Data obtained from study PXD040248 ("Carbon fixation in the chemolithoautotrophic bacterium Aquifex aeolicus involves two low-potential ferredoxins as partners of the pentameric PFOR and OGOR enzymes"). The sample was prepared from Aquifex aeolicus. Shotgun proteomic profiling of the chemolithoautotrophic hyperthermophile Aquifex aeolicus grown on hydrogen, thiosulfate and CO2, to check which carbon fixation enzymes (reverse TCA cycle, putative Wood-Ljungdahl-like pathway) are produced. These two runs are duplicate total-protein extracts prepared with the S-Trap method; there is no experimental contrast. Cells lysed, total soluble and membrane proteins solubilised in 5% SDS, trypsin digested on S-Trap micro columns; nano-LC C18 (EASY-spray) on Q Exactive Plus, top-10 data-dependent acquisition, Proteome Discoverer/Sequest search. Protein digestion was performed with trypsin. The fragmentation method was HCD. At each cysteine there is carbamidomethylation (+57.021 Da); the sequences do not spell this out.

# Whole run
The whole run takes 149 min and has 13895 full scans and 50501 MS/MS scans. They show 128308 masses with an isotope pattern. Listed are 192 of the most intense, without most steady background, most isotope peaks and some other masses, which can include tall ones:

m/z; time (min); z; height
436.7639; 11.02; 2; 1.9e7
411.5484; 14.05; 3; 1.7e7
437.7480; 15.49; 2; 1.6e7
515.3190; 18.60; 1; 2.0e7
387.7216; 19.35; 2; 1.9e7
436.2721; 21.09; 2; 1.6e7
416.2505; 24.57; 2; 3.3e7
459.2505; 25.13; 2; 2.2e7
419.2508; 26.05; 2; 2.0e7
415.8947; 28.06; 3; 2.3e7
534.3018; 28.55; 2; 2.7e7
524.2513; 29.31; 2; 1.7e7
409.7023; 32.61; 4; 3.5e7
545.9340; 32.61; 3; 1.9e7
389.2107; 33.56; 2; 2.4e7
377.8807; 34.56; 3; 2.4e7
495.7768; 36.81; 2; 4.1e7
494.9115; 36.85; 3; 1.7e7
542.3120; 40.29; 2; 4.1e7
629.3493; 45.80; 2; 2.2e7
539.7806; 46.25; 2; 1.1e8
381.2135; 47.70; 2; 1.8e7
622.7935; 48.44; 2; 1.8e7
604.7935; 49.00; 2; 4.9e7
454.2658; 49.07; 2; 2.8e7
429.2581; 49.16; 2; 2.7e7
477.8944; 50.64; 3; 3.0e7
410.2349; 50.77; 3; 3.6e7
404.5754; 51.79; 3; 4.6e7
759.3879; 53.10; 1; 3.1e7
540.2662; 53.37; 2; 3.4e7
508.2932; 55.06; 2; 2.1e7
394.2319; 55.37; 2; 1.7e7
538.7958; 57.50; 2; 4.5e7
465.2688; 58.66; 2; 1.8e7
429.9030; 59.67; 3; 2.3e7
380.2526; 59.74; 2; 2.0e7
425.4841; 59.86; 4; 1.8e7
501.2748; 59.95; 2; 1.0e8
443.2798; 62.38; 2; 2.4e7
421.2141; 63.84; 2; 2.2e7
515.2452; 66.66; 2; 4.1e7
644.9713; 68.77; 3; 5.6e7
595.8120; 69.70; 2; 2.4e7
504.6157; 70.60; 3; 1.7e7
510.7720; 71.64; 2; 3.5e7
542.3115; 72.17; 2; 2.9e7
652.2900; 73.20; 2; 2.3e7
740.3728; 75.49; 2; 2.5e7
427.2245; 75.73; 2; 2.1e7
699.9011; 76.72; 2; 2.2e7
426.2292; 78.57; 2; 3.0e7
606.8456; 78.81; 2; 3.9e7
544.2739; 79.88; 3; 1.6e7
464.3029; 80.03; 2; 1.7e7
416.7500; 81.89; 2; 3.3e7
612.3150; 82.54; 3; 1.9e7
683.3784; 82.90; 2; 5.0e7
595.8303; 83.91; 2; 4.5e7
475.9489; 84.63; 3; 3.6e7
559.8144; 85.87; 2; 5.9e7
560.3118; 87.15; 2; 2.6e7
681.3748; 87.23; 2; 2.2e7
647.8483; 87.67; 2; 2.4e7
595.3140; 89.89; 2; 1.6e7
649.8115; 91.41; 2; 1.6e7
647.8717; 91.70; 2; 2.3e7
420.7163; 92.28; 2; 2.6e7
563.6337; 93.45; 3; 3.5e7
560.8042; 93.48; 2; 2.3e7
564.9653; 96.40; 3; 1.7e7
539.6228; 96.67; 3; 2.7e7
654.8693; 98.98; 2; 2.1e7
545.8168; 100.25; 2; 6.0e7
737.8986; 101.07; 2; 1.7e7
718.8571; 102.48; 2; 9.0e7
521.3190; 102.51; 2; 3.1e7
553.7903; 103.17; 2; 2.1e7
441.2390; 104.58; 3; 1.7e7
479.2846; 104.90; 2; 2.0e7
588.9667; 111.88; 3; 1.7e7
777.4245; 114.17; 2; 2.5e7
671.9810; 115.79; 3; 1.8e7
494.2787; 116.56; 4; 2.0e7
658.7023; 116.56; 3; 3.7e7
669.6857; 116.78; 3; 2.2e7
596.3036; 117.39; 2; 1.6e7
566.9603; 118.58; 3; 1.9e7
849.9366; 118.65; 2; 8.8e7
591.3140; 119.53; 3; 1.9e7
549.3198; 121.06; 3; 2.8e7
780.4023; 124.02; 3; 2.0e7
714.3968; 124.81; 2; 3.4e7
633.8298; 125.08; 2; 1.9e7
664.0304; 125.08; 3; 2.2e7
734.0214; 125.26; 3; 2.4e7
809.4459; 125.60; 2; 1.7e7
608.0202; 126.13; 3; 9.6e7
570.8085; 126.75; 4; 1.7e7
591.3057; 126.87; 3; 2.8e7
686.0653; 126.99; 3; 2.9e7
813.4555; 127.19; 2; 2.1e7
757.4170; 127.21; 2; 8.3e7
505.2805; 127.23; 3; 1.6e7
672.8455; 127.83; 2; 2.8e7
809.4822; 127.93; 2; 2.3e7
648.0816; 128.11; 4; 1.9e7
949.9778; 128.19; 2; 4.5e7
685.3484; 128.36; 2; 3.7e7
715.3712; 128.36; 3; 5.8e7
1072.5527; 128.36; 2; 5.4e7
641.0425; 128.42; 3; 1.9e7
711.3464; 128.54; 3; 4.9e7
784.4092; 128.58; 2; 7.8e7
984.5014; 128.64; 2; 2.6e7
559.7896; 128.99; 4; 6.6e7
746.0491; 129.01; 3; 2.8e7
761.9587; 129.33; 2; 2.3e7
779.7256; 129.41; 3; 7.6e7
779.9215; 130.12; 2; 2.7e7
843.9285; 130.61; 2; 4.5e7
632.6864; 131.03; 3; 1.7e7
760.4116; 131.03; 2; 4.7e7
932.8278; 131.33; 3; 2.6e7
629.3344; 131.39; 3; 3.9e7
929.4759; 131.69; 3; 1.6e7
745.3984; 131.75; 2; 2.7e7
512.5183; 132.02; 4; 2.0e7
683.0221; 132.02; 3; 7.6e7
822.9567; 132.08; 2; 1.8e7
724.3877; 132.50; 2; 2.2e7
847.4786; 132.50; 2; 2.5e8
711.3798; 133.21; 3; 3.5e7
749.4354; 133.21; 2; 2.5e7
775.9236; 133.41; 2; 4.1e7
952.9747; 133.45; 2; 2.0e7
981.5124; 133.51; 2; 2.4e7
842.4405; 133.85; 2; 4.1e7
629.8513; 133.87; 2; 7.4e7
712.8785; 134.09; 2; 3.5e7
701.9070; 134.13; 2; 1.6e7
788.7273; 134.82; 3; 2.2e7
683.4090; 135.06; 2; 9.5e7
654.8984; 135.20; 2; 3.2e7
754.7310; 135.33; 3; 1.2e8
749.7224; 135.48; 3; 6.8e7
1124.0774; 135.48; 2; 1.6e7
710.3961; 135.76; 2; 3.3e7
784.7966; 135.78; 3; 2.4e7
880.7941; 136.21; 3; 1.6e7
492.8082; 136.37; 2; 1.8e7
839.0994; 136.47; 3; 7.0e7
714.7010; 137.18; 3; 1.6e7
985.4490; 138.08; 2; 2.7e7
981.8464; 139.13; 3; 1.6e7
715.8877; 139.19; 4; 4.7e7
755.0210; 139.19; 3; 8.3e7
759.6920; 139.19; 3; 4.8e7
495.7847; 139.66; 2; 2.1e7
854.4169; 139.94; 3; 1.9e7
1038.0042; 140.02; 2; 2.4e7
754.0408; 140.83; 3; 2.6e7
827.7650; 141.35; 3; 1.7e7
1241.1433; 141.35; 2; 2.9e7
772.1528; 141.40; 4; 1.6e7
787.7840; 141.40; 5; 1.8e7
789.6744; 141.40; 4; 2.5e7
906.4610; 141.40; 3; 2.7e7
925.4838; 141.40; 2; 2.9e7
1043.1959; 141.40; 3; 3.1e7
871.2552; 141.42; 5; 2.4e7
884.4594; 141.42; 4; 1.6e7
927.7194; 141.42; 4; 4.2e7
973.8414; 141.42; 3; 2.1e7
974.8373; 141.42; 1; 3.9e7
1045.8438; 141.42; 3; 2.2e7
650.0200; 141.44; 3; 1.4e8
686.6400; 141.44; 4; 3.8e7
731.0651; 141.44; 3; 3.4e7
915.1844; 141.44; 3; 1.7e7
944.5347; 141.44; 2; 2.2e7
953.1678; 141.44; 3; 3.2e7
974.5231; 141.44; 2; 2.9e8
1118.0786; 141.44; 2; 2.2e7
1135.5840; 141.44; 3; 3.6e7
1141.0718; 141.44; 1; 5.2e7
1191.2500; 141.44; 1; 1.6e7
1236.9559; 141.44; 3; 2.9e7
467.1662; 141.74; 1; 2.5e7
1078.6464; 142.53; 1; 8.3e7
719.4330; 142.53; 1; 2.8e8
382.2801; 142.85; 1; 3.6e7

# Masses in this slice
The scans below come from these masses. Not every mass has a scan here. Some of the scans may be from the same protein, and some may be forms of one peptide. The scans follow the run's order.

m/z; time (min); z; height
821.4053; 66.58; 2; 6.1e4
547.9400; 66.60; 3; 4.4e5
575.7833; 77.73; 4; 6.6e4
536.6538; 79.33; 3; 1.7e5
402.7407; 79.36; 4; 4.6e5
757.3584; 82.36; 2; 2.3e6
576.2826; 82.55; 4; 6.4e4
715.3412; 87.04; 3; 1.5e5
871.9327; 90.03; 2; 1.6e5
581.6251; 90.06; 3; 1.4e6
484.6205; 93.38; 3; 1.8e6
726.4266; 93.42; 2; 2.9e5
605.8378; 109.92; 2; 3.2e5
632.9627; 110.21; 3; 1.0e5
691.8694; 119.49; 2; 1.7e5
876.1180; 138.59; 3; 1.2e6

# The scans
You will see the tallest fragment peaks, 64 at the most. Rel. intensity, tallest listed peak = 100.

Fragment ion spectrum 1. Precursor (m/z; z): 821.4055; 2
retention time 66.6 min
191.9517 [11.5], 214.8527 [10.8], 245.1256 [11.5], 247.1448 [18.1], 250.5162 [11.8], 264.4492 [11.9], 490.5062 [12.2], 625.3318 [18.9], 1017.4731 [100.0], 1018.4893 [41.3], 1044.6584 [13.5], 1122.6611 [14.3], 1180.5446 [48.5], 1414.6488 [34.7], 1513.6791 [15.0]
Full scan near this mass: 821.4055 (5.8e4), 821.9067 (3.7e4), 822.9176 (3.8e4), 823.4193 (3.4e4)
Fragment annotation: 625.3318 is b5+; 1017.4731 is y10+; 1180.5446 is y11+; 1414.6488 is y13+
Potential peptides:
1. KVAYYPGCSLEGAAR (prob. 60%)
Protein: Heterodisulfide reductase subunit B (hdrB, O66718), if the peptide is right

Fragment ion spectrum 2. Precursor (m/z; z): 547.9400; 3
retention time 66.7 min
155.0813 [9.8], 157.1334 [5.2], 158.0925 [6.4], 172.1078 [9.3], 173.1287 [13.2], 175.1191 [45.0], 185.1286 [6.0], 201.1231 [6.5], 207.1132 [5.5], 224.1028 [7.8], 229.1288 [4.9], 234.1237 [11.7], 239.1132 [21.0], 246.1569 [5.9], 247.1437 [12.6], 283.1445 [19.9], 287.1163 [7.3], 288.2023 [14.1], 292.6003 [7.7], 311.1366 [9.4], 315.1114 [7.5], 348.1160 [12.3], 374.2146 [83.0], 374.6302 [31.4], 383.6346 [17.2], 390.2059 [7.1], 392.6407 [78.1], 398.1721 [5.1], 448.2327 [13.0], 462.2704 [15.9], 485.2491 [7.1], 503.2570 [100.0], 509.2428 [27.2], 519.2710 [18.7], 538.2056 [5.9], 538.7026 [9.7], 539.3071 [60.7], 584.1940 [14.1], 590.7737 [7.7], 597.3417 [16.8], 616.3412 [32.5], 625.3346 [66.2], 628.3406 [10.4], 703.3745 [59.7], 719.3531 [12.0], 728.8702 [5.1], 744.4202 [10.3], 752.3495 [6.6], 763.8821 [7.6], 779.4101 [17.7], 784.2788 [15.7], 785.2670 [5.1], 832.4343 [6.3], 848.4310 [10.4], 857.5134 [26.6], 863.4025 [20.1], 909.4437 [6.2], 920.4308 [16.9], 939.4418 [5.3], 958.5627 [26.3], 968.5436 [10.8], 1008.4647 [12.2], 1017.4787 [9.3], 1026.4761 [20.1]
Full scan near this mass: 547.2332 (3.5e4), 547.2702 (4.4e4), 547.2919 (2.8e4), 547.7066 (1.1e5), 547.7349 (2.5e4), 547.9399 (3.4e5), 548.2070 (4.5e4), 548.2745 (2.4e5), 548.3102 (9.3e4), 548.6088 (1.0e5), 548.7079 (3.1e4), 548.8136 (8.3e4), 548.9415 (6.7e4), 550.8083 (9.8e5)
Fragment annotation: 155.0813 is int(PG); 158.0925 is y1-NH3+; 173.1287 is int(SL-CO); 175.1191 is y1+; 201.1231 is int(SL); 229.1288 is y2-NH3+; 246.1569 is y2+; 315.1114 is int(PGC); 374.2146 is y4+; 390.2059 is b7++; 398.1721 is int(AYY); 462.2704 is b4+; 485.2491 is y5-H2O+; 503.2570 is y5+; 509.2428 is y10++; 590.7737 is y11++; 597.3417 is a5+; 616.3412 is y6+; 625.3346 is b5+; 703.3745 is y7+; 779.4101 is b7+; 863.4025 is y8+; 920.4308 is y9+; 939.4418 is b8+; 1008.4647 is b9-H2O+; 1017.4787 is y10+; 1026.4761 is b9+
Potential peptides:
1. KVAYYPGCSLEGAAR (prob. 99%)
Protein: Heterodisulfide reductase subunit B (hdrB, O66718)

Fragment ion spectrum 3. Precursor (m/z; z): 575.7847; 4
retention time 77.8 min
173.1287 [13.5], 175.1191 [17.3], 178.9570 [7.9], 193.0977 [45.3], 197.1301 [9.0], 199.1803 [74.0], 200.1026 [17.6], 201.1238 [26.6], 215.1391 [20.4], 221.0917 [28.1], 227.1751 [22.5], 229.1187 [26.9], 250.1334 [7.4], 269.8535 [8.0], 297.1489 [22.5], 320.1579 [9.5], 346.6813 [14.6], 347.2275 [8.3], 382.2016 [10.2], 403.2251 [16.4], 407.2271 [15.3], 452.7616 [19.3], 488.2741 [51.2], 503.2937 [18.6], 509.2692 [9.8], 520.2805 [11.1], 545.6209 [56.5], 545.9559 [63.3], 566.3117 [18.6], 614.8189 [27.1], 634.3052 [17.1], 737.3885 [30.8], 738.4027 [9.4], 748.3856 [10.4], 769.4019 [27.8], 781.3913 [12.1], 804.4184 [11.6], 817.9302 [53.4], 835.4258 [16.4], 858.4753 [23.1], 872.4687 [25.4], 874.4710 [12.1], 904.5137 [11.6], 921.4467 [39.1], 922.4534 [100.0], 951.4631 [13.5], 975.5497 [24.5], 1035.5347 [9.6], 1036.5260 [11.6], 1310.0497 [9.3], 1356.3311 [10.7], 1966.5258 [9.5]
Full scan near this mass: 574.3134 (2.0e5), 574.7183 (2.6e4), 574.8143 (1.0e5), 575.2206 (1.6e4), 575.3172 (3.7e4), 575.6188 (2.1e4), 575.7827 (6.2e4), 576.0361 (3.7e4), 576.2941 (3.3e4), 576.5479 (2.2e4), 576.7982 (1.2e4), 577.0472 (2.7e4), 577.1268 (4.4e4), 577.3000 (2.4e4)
Fragment annotation: 175.1191 is y1+; 297.1489 is b5++; 346.6813 is b6++; 403.2251 is b7++; 452.7616 is b8++; 488.2741 is b9++; 503.2937 is y4+; 737.3885 is y6+; 904.5137 is b8+; 975.5497 is b9+
Potential peptides:
1. RQGHNVIVAPCNGCSFSLQR (prob. 90%)
Protein: Heterodisulfide reductase subunit B (hdrB, O66718)

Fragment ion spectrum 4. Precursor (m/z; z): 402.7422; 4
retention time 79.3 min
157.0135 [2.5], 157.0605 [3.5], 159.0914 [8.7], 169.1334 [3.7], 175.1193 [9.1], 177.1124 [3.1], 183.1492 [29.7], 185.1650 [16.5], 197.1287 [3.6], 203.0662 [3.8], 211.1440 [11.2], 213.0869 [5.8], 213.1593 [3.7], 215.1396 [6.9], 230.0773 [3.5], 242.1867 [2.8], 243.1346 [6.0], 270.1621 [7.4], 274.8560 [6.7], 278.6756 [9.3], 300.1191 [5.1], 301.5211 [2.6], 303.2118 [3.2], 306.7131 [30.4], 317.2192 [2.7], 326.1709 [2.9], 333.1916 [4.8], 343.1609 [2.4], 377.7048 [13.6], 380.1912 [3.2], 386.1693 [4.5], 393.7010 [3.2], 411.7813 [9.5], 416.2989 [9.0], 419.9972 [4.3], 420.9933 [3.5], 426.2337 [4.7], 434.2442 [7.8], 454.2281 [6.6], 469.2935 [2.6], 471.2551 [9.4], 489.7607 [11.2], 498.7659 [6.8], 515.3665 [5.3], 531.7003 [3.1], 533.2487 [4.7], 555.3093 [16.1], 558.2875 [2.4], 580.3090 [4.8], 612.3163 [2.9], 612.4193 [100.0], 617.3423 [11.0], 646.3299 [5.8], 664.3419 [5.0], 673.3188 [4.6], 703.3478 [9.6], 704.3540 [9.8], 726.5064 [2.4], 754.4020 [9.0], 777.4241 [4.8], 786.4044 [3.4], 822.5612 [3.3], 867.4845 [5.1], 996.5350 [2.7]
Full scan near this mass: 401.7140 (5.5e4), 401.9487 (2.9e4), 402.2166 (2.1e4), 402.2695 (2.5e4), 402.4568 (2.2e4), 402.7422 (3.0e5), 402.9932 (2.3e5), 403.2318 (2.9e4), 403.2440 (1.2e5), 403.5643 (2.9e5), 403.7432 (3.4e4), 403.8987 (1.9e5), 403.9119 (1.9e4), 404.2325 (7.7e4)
Fragment annotation: 169.1334 is int(PV-CO); 175.1193 is y1+; 183.1492 is int(PI-CO); 185.1650 is int(VL-CO); 197.1287 is int(PV); 203.0662 is int(SD); 211.1440 is int(PI); 213.0869 is int(DP); 213.1593 is int(VL); 230.0773 is int(DN); 242.1867 is b2+; 274.8560 is y7+++; 300.1191 is int(SDP); 303.2118 is y2+; 306.7131 is y5++; 326.1709 is int(DPI); 343.1609 is int(DNL); 393.7010 is b7++; 411.7813 is y7++; 416.2989 is y3+; 454.2281 is b4-NH3+; 469.2935 is y8++; 471.2551 is b4+; 489.7607 is b9-H2O++; 498.7659 is b9++; 515.3665 is y4+; 612.4193 is y5+; 786.4044 is b7+; 822.5612 is y7+; 996.5350 is b9+
Potential peptides:
1. LKDNLSDPIPVLKR (prob. 99%)
Protein: Heterodisulfide reductase subunit B (hdrB, O66718)

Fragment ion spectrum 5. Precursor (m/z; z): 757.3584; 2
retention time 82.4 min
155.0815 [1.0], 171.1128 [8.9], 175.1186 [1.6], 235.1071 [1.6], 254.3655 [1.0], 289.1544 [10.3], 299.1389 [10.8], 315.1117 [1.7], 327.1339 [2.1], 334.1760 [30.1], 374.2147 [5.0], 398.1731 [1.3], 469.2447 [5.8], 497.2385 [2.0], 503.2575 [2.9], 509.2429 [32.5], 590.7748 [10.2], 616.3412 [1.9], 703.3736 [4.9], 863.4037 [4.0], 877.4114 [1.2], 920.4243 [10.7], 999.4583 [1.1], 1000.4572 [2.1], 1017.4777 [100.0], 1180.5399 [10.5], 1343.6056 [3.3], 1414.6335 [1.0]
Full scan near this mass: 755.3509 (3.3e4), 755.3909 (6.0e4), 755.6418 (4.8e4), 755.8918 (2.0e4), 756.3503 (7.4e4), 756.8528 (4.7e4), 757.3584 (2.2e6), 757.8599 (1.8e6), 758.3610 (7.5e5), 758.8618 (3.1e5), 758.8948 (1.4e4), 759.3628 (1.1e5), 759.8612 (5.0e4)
Relative to scan 2, this peptide measures about 128.10 Da lighter. Recurring here: that scan's y5+, y6+, y7+, y8+, y9+, y10+, y10++ and y11++. Moved by the same mass: scan 2's b4+ to 334.1760 (b3+ here), b5+ to 497.2385 (b4+ here).
Fragment annotation: 155.0815 is int(PG); 171.1128 is b2+; 175.1186 is y1+; 235.1071 is int(AY); 299.1389 is int(YY-CO); 315.1117 is int(PGC); 327.1339 is int(YY); 334.1760 is b3+; 374.2147 is y4+; 398.1731 is int(AYY); 469.2447 is a4+; 497.2385 is b4+; 503.2575 is y5+; 509.2429 is y10++; 590.7748 is y11++; 616.3412 is y6+; 703.3736 is y7+; 863.4037 is y8+; 920.4243 is y9+; 999.4583 is y10-H2O+; 1000.4572 is y10-NH3+; 1017.4777 is y10+; 1180.5399 is y11+; 1343.6056 is y12+; 1414.6335 is y13+
Potential peptides:
1. VAYYPGCSLEGAAR (prob. 99%)
Protein: Heterodisulfide reductase subunit B (hdrB, O66718)

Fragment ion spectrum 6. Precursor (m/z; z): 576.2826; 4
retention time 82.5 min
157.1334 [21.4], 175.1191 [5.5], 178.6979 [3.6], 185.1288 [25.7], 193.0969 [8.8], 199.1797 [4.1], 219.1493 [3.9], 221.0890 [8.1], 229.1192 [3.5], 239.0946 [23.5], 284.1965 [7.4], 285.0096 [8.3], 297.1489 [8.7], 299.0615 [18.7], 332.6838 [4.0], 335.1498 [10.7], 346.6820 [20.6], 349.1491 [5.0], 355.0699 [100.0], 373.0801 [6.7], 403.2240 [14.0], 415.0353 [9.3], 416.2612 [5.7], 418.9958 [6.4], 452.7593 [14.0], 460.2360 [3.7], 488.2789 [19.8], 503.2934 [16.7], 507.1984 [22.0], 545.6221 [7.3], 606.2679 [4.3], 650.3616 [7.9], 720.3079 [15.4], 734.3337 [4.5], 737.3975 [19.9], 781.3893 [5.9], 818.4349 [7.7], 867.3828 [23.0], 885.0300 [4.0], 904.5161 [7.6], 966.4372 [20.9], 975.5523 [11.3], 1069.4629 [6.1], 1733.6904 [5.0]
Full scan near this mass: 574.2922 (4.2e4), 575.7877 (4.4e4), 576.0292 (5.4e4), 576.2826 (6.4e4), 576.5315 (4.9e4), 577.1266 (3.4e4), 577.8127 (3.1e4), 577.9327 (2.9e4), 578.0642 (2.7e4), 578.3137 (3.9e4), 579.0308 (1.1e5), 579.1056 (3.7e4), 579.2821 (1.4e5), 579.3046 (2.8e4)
Fragment annotation: 175.1191 is y1+; 284.1965 is int(IVA); 297.1489 is b5++; 346.6820 is b6++; 403.2240 is b7++; 416.2612 is y3+; 452.7593 is b8++; 488.2789 is b9++; 503.2934 is y4+; 650.3616 is y5+; 737.3975 is y6+; 904.5161 is b8+; 975.5523 is b9+; 1069.4629 is y9+
Potential peptides:
1. RQGHNVIVAPCN(deam)GCSFSLQR as its M+1 isotope (prob. 85%)
Protein: Heterodisulfide reductase subunit B (hdrB, O66718)

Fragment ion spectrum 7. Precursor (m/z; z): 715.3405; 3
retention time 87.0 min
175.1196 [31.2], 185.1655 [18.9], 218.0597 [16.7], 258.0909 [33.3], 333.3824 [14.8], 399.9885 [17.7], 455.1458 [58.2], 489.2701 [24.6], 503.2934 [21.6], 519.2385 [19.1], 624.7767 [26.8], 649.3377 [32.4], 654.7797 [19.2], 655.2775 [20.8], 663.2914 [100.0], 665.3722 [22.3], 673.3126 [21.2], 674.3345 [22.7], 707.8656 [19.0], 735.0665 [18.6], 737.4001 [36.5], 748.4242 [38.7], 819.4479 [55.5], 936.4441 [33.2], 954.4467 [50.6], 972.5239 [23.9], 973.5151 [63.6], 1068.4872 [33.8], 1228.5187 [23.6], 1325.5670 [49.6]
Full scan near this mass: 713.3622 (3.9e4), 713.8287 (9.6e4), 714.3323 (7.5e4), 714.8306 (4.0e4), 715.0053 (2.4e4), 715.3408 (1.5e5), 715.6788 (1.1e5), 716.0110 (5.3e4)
Relative to scan 3, the neutral mass is about 156.11 Da lighter. The peaks in common include that scan's y1+, y4+ and y6+. Moved by the same mass: that scan's b9+ to 819.4479 (b8+ here).
Fragment annotation: 175.1196 is y1+; 218.0597 is int(GC); 258.0909 is int(PC); 503.2934 is y4+; 519.2385 is b5-NH3+; 649.3377 is b6+; 654.7797 is y11-NH3++; 655.2775 is y11-NH3++ isotope; 663.2914 is y11++; 737.4001 is y6+; 819.4479 is b8+; 936.4441 is y8-H2O+; 954.4467 is y8+; 1068.4872 is y9+; 1228.5187 is y10+; 1325.5670 is y11+
Potential peptides:
1. QGHNVIVAPCNGCSFSLQR (prob. 99%)
Protein: Heterodisulfide reductase subunit B (hdrB, O66718)

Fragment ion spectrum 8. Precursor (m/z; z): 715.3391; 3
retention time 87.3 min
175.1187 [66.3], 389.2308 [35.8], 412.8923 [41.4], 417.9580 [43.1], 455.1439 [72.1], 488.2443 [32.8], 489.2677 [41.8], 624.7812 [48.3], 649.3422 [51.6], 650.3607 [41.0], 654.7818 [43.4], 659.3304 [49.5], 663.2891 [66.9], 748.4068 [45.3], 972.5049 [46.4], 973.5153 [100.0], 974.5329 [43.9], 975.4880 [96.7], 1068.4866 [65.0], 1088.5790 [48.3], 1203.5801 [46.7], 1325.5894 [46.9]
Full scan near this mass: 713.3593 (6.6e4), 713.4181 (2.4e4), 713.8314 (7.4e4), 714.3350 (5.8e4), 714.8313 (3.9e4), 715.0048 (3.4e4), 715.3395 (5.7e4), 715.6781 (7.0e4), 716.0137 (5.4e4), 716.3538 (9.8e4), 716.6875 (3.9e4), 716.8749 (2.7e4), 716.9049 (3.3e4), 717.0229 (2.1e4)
Same precursor as scan 7 and at about the same time. Recurring here: that scan's b6+, y1+, y9+ and y11++.
Fragment annotation: 175.1187 is y1+; 649.3422 is b6+; 650.3607 is y5+; 654.7818 is y11-NH3++; 663.2891 is y11++; 748.4068 is b7+; 1068.4866 is y9+
Potential peptides:
1. QGHNVIVAPCNGCSFSLQR (prob. 90%)
Protein: Heterodisulfide reductase subunit B (hdrB, O66718)

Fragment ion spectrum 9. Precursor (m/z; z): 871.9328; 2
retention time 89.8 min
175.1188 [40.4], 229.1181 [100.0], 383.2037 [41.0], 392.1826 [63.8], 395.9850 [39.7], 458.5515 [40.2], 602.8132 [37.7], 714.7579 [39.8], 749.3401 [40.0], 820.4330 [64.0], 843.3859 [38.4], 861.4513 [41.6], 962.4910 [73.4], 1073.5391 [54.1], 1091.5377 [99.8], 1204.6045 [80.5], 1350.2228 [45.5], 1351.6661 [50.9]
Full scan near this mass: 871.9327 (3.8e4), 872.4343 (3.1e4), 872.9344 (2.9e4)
Fragment annotation: 175.1188 is y1+; 229.1181 is b2+; 392.1826 is b3+; 602.8132 is y10++; 861.4513 is y7+; 962.4910 is y8+; 1091.5377 is y9+; 1204.6045 is y10+
Potential peptides:
1. VEYFLETDKNTLDR (prob. 99%)
Protein: Heterodisulfide reductase subunit B (hdrB, O66718)

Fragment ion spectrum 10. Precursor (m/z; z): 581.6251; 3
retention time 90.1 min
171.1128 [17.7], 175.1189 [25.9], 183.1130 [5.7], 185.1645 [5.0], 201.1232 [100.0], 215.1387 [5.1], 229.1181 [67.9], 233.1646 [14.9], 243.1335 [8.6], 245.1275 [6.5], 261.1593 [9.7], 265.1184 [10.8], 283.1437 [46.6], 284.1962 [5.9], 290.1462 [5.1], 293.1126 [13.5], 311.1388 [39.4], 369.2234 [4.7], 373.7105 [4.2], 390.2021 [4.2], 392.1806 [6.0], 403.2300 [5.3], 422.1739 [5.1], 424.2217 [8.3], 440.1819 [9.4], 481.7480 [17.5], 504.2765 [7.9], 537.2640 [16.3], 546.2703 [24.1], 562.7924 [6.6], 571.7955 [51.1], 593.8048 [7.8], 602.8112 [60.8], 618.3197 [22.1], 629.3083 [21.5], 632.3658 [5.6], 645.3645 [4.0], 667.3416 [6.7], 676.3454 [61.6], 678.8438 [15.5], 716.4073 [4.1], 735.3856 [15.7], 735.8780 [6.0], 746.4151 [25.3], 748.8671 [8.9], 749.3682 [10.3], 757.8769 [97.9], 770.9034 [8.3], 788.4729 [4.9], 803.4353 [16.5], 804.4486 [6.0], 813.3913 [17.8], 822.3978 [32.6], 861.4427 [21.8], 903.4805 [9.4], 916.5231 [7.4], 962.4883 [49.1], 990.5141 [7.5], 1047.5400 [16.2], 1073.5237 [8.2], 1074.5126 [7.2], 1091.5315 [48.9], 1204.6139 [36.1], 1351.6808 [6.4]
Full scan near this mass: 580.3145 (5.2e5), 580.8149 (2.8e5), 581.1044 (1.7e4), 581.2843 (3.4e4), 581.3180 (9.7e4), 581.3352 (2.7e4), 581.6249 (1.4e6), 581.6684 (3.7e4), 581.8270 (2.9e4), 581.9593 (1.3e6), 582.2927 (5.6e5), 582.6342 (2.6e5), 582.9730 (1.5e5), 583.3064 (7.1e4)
The same neutral mass as scan 9, at another charge and at about the same time. The peaks in common include scan 9's b2+, b3+, y1+, y7+, y8+, y9+, y10+ and y10++.
Fragment annotation: 175.1189 is y1+; 201.1232 is a2+; 215.1387 is int(TL); 229.1181 is b2+; 233.1646 is int(FL-CO); 243.1335 is int(LE); 261.1593 is int(FL); 265.1184 is int(EY-CO); 283.1437 is int(YF-CO); 290.1462 is y2+; 293.1126 is int(EY); 311.1388 is int(YF); 373.7105 is y6++; 390.2021 is int(FLE); 392.1806 is b3+; 403.2300 is y3+; 422.1739 is int(EYF-H2O); 424.2217 is int(YFL); 440.1819 is int(EYF); 481.7480 is y8++; 504.2765 is y4+; 537.2640 is y9-H2O++; 546.2703 is y9++; 593.8048 is y10-H2O++; 602.8112 is y10++; 618.3197 is y5+; 667.3416 is y11-H2O++; 676.3454 is y11++; 746.4151 is y6+; 748.8671 is y12-H2O++; 749.3682 is y12-NH3++; 757.8769 is y12++; 813.3913 is y13-H2O++; 822.3978 is y13++; 861.4427 is y7+; 962.4883 is y8+; 1073.5237 is y9-H2O+; 1074.5126 is y9-NH3+; 1091.5315 is y9+; 1204.6139 is y10+; 1351.6808 is y11+
Potential peptides:
1. VEYFLETDKNTLDR (prob. 99%)
Protein: Heterodisulfide reductase subunit B (hdrB, O66718)

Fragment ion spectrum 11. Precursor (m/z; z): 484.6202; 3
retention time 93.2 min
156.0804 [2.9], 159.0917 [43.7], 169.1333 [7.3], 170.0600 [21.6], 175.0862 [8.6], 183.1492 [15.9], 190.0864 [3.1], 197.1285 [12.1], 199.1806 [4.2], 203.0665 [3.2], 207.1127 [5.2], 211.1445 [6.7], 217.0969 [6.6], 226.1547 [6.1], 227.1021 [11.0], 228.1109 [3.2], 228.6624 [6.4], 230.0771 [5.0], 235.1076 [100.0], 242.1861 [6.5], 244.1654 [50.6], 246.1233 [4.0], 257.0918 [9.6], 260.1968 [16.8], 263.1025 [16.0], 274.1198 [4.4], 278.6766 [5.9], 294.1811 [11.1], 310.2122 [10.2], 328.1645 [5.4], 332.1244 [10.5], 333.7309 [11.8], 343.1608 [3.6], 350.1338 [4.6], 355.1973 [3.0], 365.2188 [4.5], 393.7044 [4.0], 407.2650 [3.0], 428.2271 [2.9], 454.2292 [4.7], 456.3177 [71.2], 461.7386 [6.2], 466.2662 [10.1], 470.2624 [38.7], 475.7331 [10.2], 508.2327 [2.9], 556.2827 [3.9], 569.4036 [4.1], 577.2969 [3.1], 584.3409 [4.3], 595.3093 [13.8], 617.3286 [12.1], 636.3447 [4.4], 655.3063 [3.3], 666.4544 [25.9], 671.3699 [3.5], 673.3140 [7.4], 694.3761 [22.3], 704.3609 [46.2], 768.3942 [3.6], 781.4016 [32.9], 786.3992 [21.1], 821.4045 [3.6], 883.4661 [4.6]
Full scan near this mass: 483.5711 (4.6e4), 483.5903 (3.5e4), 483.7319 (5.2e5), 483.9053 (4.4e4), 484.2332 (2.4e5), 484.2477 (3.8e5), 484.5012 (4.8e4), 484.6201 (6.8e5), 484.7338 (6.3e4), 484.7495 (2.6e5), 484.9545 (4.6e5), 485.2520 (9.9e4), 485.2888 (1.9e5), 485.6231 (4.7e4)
Compared with scan 4, the neutral mass is about 156.10 Da lighter. Recurring here: that scan's b2+, b7+ and b7++. Shifted by that mass, divided by the ion's charge: scan 4's y3+ to 260.1968 (y2+ here), y5+ to 456.3177 (y4+ here), y5++ to 228.6624 (y4++ here), y7+ to 666.4544 (y6+ here), y7++ to 333.7309 (y6++ here).
Fragment annotation: 228.6624 is y4++; 242.1861 is b2+; 260.1968 is y2+; 310.2122 is int(IPV); 333.7309 is y6++; 343.1608 is int(DNL); 393.7044 is b7++; 407.2650 is int(PIPV); 454.2292 is b4-NH3+; 456.3177 is y4+; 569.4036 is y5+; 584.3409 is b5+; 666.4544 is y6+; 671.3699 is b6+; 768.3942 is b7-H2O+; 786.3992 is b7+
Potential peptides:
1. LKDNLSDPIPVLK (prob. 99%)
Protein: Heterodisulfide reductase subunit B (hdrB, O66718)
Further peaks fit a co-eluting peptide: DFSFPEPK (2+, m/z 483.73): 244.1654 is y2+; 263.1025 is b2+; 350.1338 is b3+; 470.2624 is y4+; 617.3286 is y5+; 704.3609 is y6+

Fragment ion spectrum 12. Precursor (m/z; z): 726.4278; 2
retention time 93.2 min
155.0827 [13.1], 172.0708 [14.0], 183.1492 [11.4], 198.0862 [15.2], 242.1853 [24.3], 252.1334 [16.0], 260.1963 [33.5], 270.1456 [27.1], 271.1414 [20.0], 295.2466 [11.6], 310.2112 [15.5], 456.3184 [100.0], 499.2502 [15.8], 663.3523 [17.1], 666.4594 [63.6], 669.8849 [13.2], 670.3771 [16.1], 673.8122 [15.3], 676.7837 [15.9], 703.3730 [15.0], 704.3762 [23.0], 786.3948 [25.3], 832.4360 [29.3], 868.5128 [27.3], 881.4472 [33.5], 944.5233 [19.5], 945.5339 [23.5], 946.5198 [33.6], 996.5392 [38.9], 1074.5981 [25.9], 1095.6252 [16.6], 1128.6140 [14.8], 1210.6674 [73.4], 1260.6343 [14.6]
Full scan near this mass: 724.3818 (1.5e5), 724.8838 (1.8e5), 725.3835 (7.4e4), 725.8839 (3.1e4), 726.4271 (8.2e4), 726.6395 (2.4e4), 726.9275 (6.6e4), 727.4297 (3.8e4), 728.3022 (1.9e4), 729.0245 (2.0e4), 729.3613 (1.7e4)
The same neutral mass as scan 11, in a different charge state and at about the same time. Recurring here: scan 11's b2+, b7+, y2+, y4+ and y6+.
Fragment annotation: 242.1853 is b2+; 260.1963 is y2+; 310.2112 is int(IPV); 456.3184 is y4+; 666.4594 is y6+; 669.8849 is y12++; 786.3948 is b7+; 868.5128 is y8+; 996.5392 is b9+; 1095.6252 is y10+; 1210.6674 is y11+
Potential peptides:
1. LKDNLSDPIPVLK (prob. 99%)
Protein: Heterodisulfide reductase subunit B (hdrB, O66718)

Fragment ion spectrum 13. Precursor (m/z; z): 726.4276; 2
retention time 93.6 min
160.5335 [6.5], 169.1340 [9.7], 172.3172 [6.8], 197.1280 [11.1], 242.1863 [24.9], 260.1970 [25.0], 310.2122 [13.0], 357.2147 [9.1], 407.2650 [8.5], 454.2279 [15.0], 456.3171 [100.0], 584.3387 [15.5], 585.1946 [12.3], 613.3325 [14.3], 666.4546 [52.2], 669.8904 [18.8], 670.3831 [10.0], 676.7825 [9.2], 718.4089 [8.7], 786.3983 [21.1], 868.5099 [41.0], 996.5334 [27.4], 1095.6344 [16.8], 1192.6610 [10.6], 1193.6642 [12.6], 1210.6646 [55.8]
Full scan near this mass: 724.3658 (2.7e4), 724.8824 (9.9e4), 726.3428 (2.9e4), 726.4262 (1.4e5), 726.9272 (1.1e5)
Same precursor as scan 12 and at about the same time. The peaks in common include that scan's b9+, y2+, y4+, y6+, y8+, y10+, y11+ and y12++.
Fragment annotation: 169.1340 is int(PV-CO); 197.1280 is int(PV); 242.1863 is b2+; 260.1970 is y2+; 310.2122 is int(IPV); 357.2147 is b3+; 407.2650 is int(PIPV); 454.2279 is b4-NH3+; 456.3171 is y4+; 584.3387 is b5+; 666.4546 is y6+; 669.8904 is y12++; 786.3983 is b7+; 868.5099 is y8+; 996.5334 is b9+; 1095.6344 is y10+; 1192.6610 is b11+; 1193.6642 is b11+ isotope; 1210.6646 is y11+
Potential peptides:
1. LKDNLSDPIPVLK (prob. 99%)
Protein: Heterodisulfide reductase subunit B (hdrB, O66718)

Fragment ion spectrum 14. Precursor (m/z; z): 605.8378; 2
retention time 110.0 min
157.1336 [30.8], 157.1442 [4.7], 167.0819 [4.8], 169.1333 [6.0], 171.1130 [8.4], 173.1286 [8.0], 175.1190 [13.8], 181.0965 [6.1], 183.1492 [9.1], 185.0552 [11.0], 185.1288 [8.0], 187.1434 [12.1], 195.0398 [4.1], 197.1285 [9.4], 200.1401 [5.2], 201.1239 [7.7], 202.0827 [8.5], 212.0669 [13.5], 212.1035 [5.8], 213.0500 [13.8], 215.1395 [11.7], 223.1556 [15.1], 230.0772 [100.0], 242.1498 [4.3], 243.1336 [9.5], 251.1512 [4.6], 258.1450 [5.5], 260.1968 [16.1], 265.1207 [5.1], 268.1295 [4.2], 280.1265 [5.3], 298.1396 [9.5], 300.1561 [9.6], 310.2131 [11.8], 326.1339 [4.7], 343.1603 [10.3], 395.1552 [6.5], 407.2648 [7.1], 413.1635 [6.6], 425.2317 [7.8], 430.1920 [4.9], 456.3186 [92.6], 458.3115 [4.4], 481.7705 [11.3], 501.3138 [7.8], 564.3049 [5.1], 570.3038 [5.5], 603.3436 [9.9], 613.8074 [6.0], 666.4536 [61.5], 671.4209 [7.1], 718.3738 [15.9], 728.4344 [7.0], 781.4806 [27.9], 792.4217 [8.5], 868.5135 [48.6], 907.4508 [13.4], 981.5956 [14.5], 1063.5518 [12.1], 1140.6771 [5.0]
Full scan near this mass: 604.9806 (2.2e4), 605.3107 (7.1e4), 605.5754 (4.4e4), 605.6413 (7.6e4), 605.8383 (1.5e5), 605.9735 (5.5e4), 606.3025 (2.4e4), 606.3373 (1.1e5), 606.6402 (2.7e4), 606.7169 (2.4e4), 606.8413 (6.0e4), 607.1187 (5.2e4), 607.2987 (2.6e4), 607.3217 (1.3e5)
Compared with scan 11, the neutral mass is about 241.18 Da lighter. Recurring here: scan 11's y2+, y4+ and y6+. Moved by the same mass: scan 11's b5+ to 343.1603 (b3+ here), b6+ to 430.1920 (b4+ here).
Fragment annotation: 169.1333 is int(PV-CO); 173.1286 is int(LS-CO); 197.1285 is int(PV); 201.1239 is int(LS); 202.0827 is a2+; 212.0669 is b2-H2O+; 213.0500 is b2-NH3+; 230.0772 is b2+; 260.1968 is y2+; 310.2131 is int(IPV); 326.1339 is b3-NH3+; 343.1603 is b3+; 407.2648 is int(PIPV); 413.1635 is b4-NH3+; 430.1920 is b4+; 456.3186 is y4+; 666.4536 is y6+; 781.4806 is y7+; 868.5135 is y8+; 981.5956 is y9+
Potential peptides:
1. DNLSDPIPVLK (prob. 99%)
Protein: Heterodisulfide reductase subunit B (hdrB, O66718)

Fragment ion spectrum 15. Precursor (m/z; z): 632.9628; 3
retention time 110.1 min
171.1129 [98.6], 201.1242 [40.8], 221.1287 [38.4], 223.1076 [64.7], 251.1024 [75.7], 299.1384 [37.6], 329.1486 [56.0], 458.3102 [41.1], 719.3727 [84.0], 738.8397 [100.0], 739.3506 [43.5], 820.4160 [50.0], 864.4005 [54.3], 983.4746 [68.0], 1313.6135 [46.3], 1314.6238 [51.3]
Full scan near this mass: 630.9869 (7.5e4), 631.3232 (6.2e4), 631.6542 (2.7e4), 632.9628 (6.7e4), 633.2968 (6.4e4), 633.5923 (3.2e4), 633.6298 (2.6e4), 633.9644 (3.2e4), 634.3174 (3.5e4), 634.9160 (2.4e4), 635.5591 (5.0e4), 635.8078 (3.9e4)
Fragment annotation: 171.1129 is b2+; 223.1076 is int(SY-CO); 251.1024 is int(SY); 329.1486 is y2+; 738.8397 is y11++; 820.4160 is y6+; 983.4746 is y7+; 1313.6135 is y10+; 1314.6238 is y10+ isotope
Potential peptides:
1. VASYYGCLYTRPHFY (prob. 99%)
Protein: Heterodisulfide reductase subunit B (hdrB, O66718)

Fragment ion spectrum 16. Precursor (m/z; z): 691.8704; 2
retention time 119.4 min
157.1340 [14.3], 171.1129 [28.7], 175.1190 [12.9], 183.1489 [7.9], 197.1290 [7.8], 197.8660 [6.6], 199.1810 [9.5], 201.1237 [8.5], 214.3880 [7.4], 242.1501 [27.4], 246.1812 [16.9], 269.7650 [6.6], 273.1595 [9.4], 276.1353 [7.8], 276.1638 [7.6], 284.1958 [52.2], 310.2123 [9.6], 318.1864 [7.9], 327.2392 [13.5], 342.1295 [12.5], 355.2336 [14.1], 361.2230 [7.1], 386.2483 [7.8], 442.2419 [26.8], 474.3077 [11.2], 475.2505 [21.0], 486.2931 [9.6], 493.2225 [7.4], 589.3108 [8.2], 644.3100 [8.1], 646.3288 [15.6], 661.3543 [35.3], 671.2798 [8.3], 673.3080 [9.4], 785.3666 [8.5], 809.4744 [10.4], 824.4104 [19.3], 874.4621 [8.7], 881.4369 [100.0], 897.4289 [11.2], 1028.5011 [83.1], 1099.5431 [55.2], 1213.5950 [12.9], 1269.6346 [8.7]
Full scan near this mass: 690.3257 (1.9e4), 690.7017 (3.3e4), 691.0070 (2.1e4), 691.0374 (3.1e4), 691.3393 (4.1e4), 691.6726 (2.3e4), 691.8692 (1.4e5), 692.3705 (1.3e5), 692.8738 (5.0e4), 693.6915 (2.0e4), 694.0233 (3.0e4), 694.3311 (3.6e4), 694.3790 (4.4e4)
Fragment annotation: 171.1129 is b2+; 242.1501 is int(GLA); 246.1812 is y2+; 276.1353 is int(AFG); 284.1958 is b3+; 327.2392 is a4+; 355.2336 is b4+; 475.2505 is y4+; 661.3543 is y6+; 824.4104 is y7+; 881.4369 is y8+; 1028.5011 is y9+; 1099.5431 is y10+; 1269.6346 is y12+
Potential peptides:
1. LGLAFGYSVNDVK (prob. 99%)
Protein: Heterodisulfide reductase subunit B (hdrB, O66718)

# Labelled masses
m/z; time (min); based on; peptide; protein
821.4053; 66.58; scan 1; KVAYYPGCSLEGAAR (uncertain); hdrB, if the peptide is right
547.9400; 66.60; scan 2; KVAYYPGCSLEGAAR; hdrB
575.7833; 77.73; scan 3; RQGHNVIVAPCNGCSFSLQR; hdrB
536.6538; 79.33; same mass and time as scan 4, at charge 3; LKDNLSDPIPVLKR; hdrB
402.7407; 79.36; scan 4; LKDNLSDPIPVLKR; hdrB
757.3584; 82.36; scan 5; VAYYPGCSLEGAAR; hdrB
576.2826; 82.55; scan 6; RQGHNVIVAPCN(deam)GCSFSLQR as its M+1 isotope; hdrB
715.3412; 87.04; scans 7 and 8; QGHNVIVAPCNGCSFSLQR; hdrB
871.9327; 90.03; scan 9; VEYFLETDKNTLDR; hdrB
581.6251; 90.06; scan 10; VEYFLETDKNTLDR; hdrB
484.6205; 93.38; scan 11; LKDNLSDPIPVLK; hdrB
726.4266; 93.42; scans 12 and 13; LKDNLSDPIPVLK; hdrB
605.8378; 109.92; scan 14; DNLSDPIPVLK; hdrB
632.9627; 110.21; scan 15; VASYYGCLYTRPHFY; hdrB
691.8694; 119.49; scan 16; LGLAFGYSVNDVK; hdrB
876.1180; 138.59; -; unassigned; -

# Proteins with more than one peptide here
- Scans 2, 3, 4, 5, 6, 7, 8, 9, 10, 11, 12, 13, 14, 15 and 16: 10 peptides of Heterodisulfide reductase subunit B (hdrB, O66718). These scans cover residues 18-32, 84-117, 165-179 and 301-327 of its 331 residues. Scan 1 may belong here too.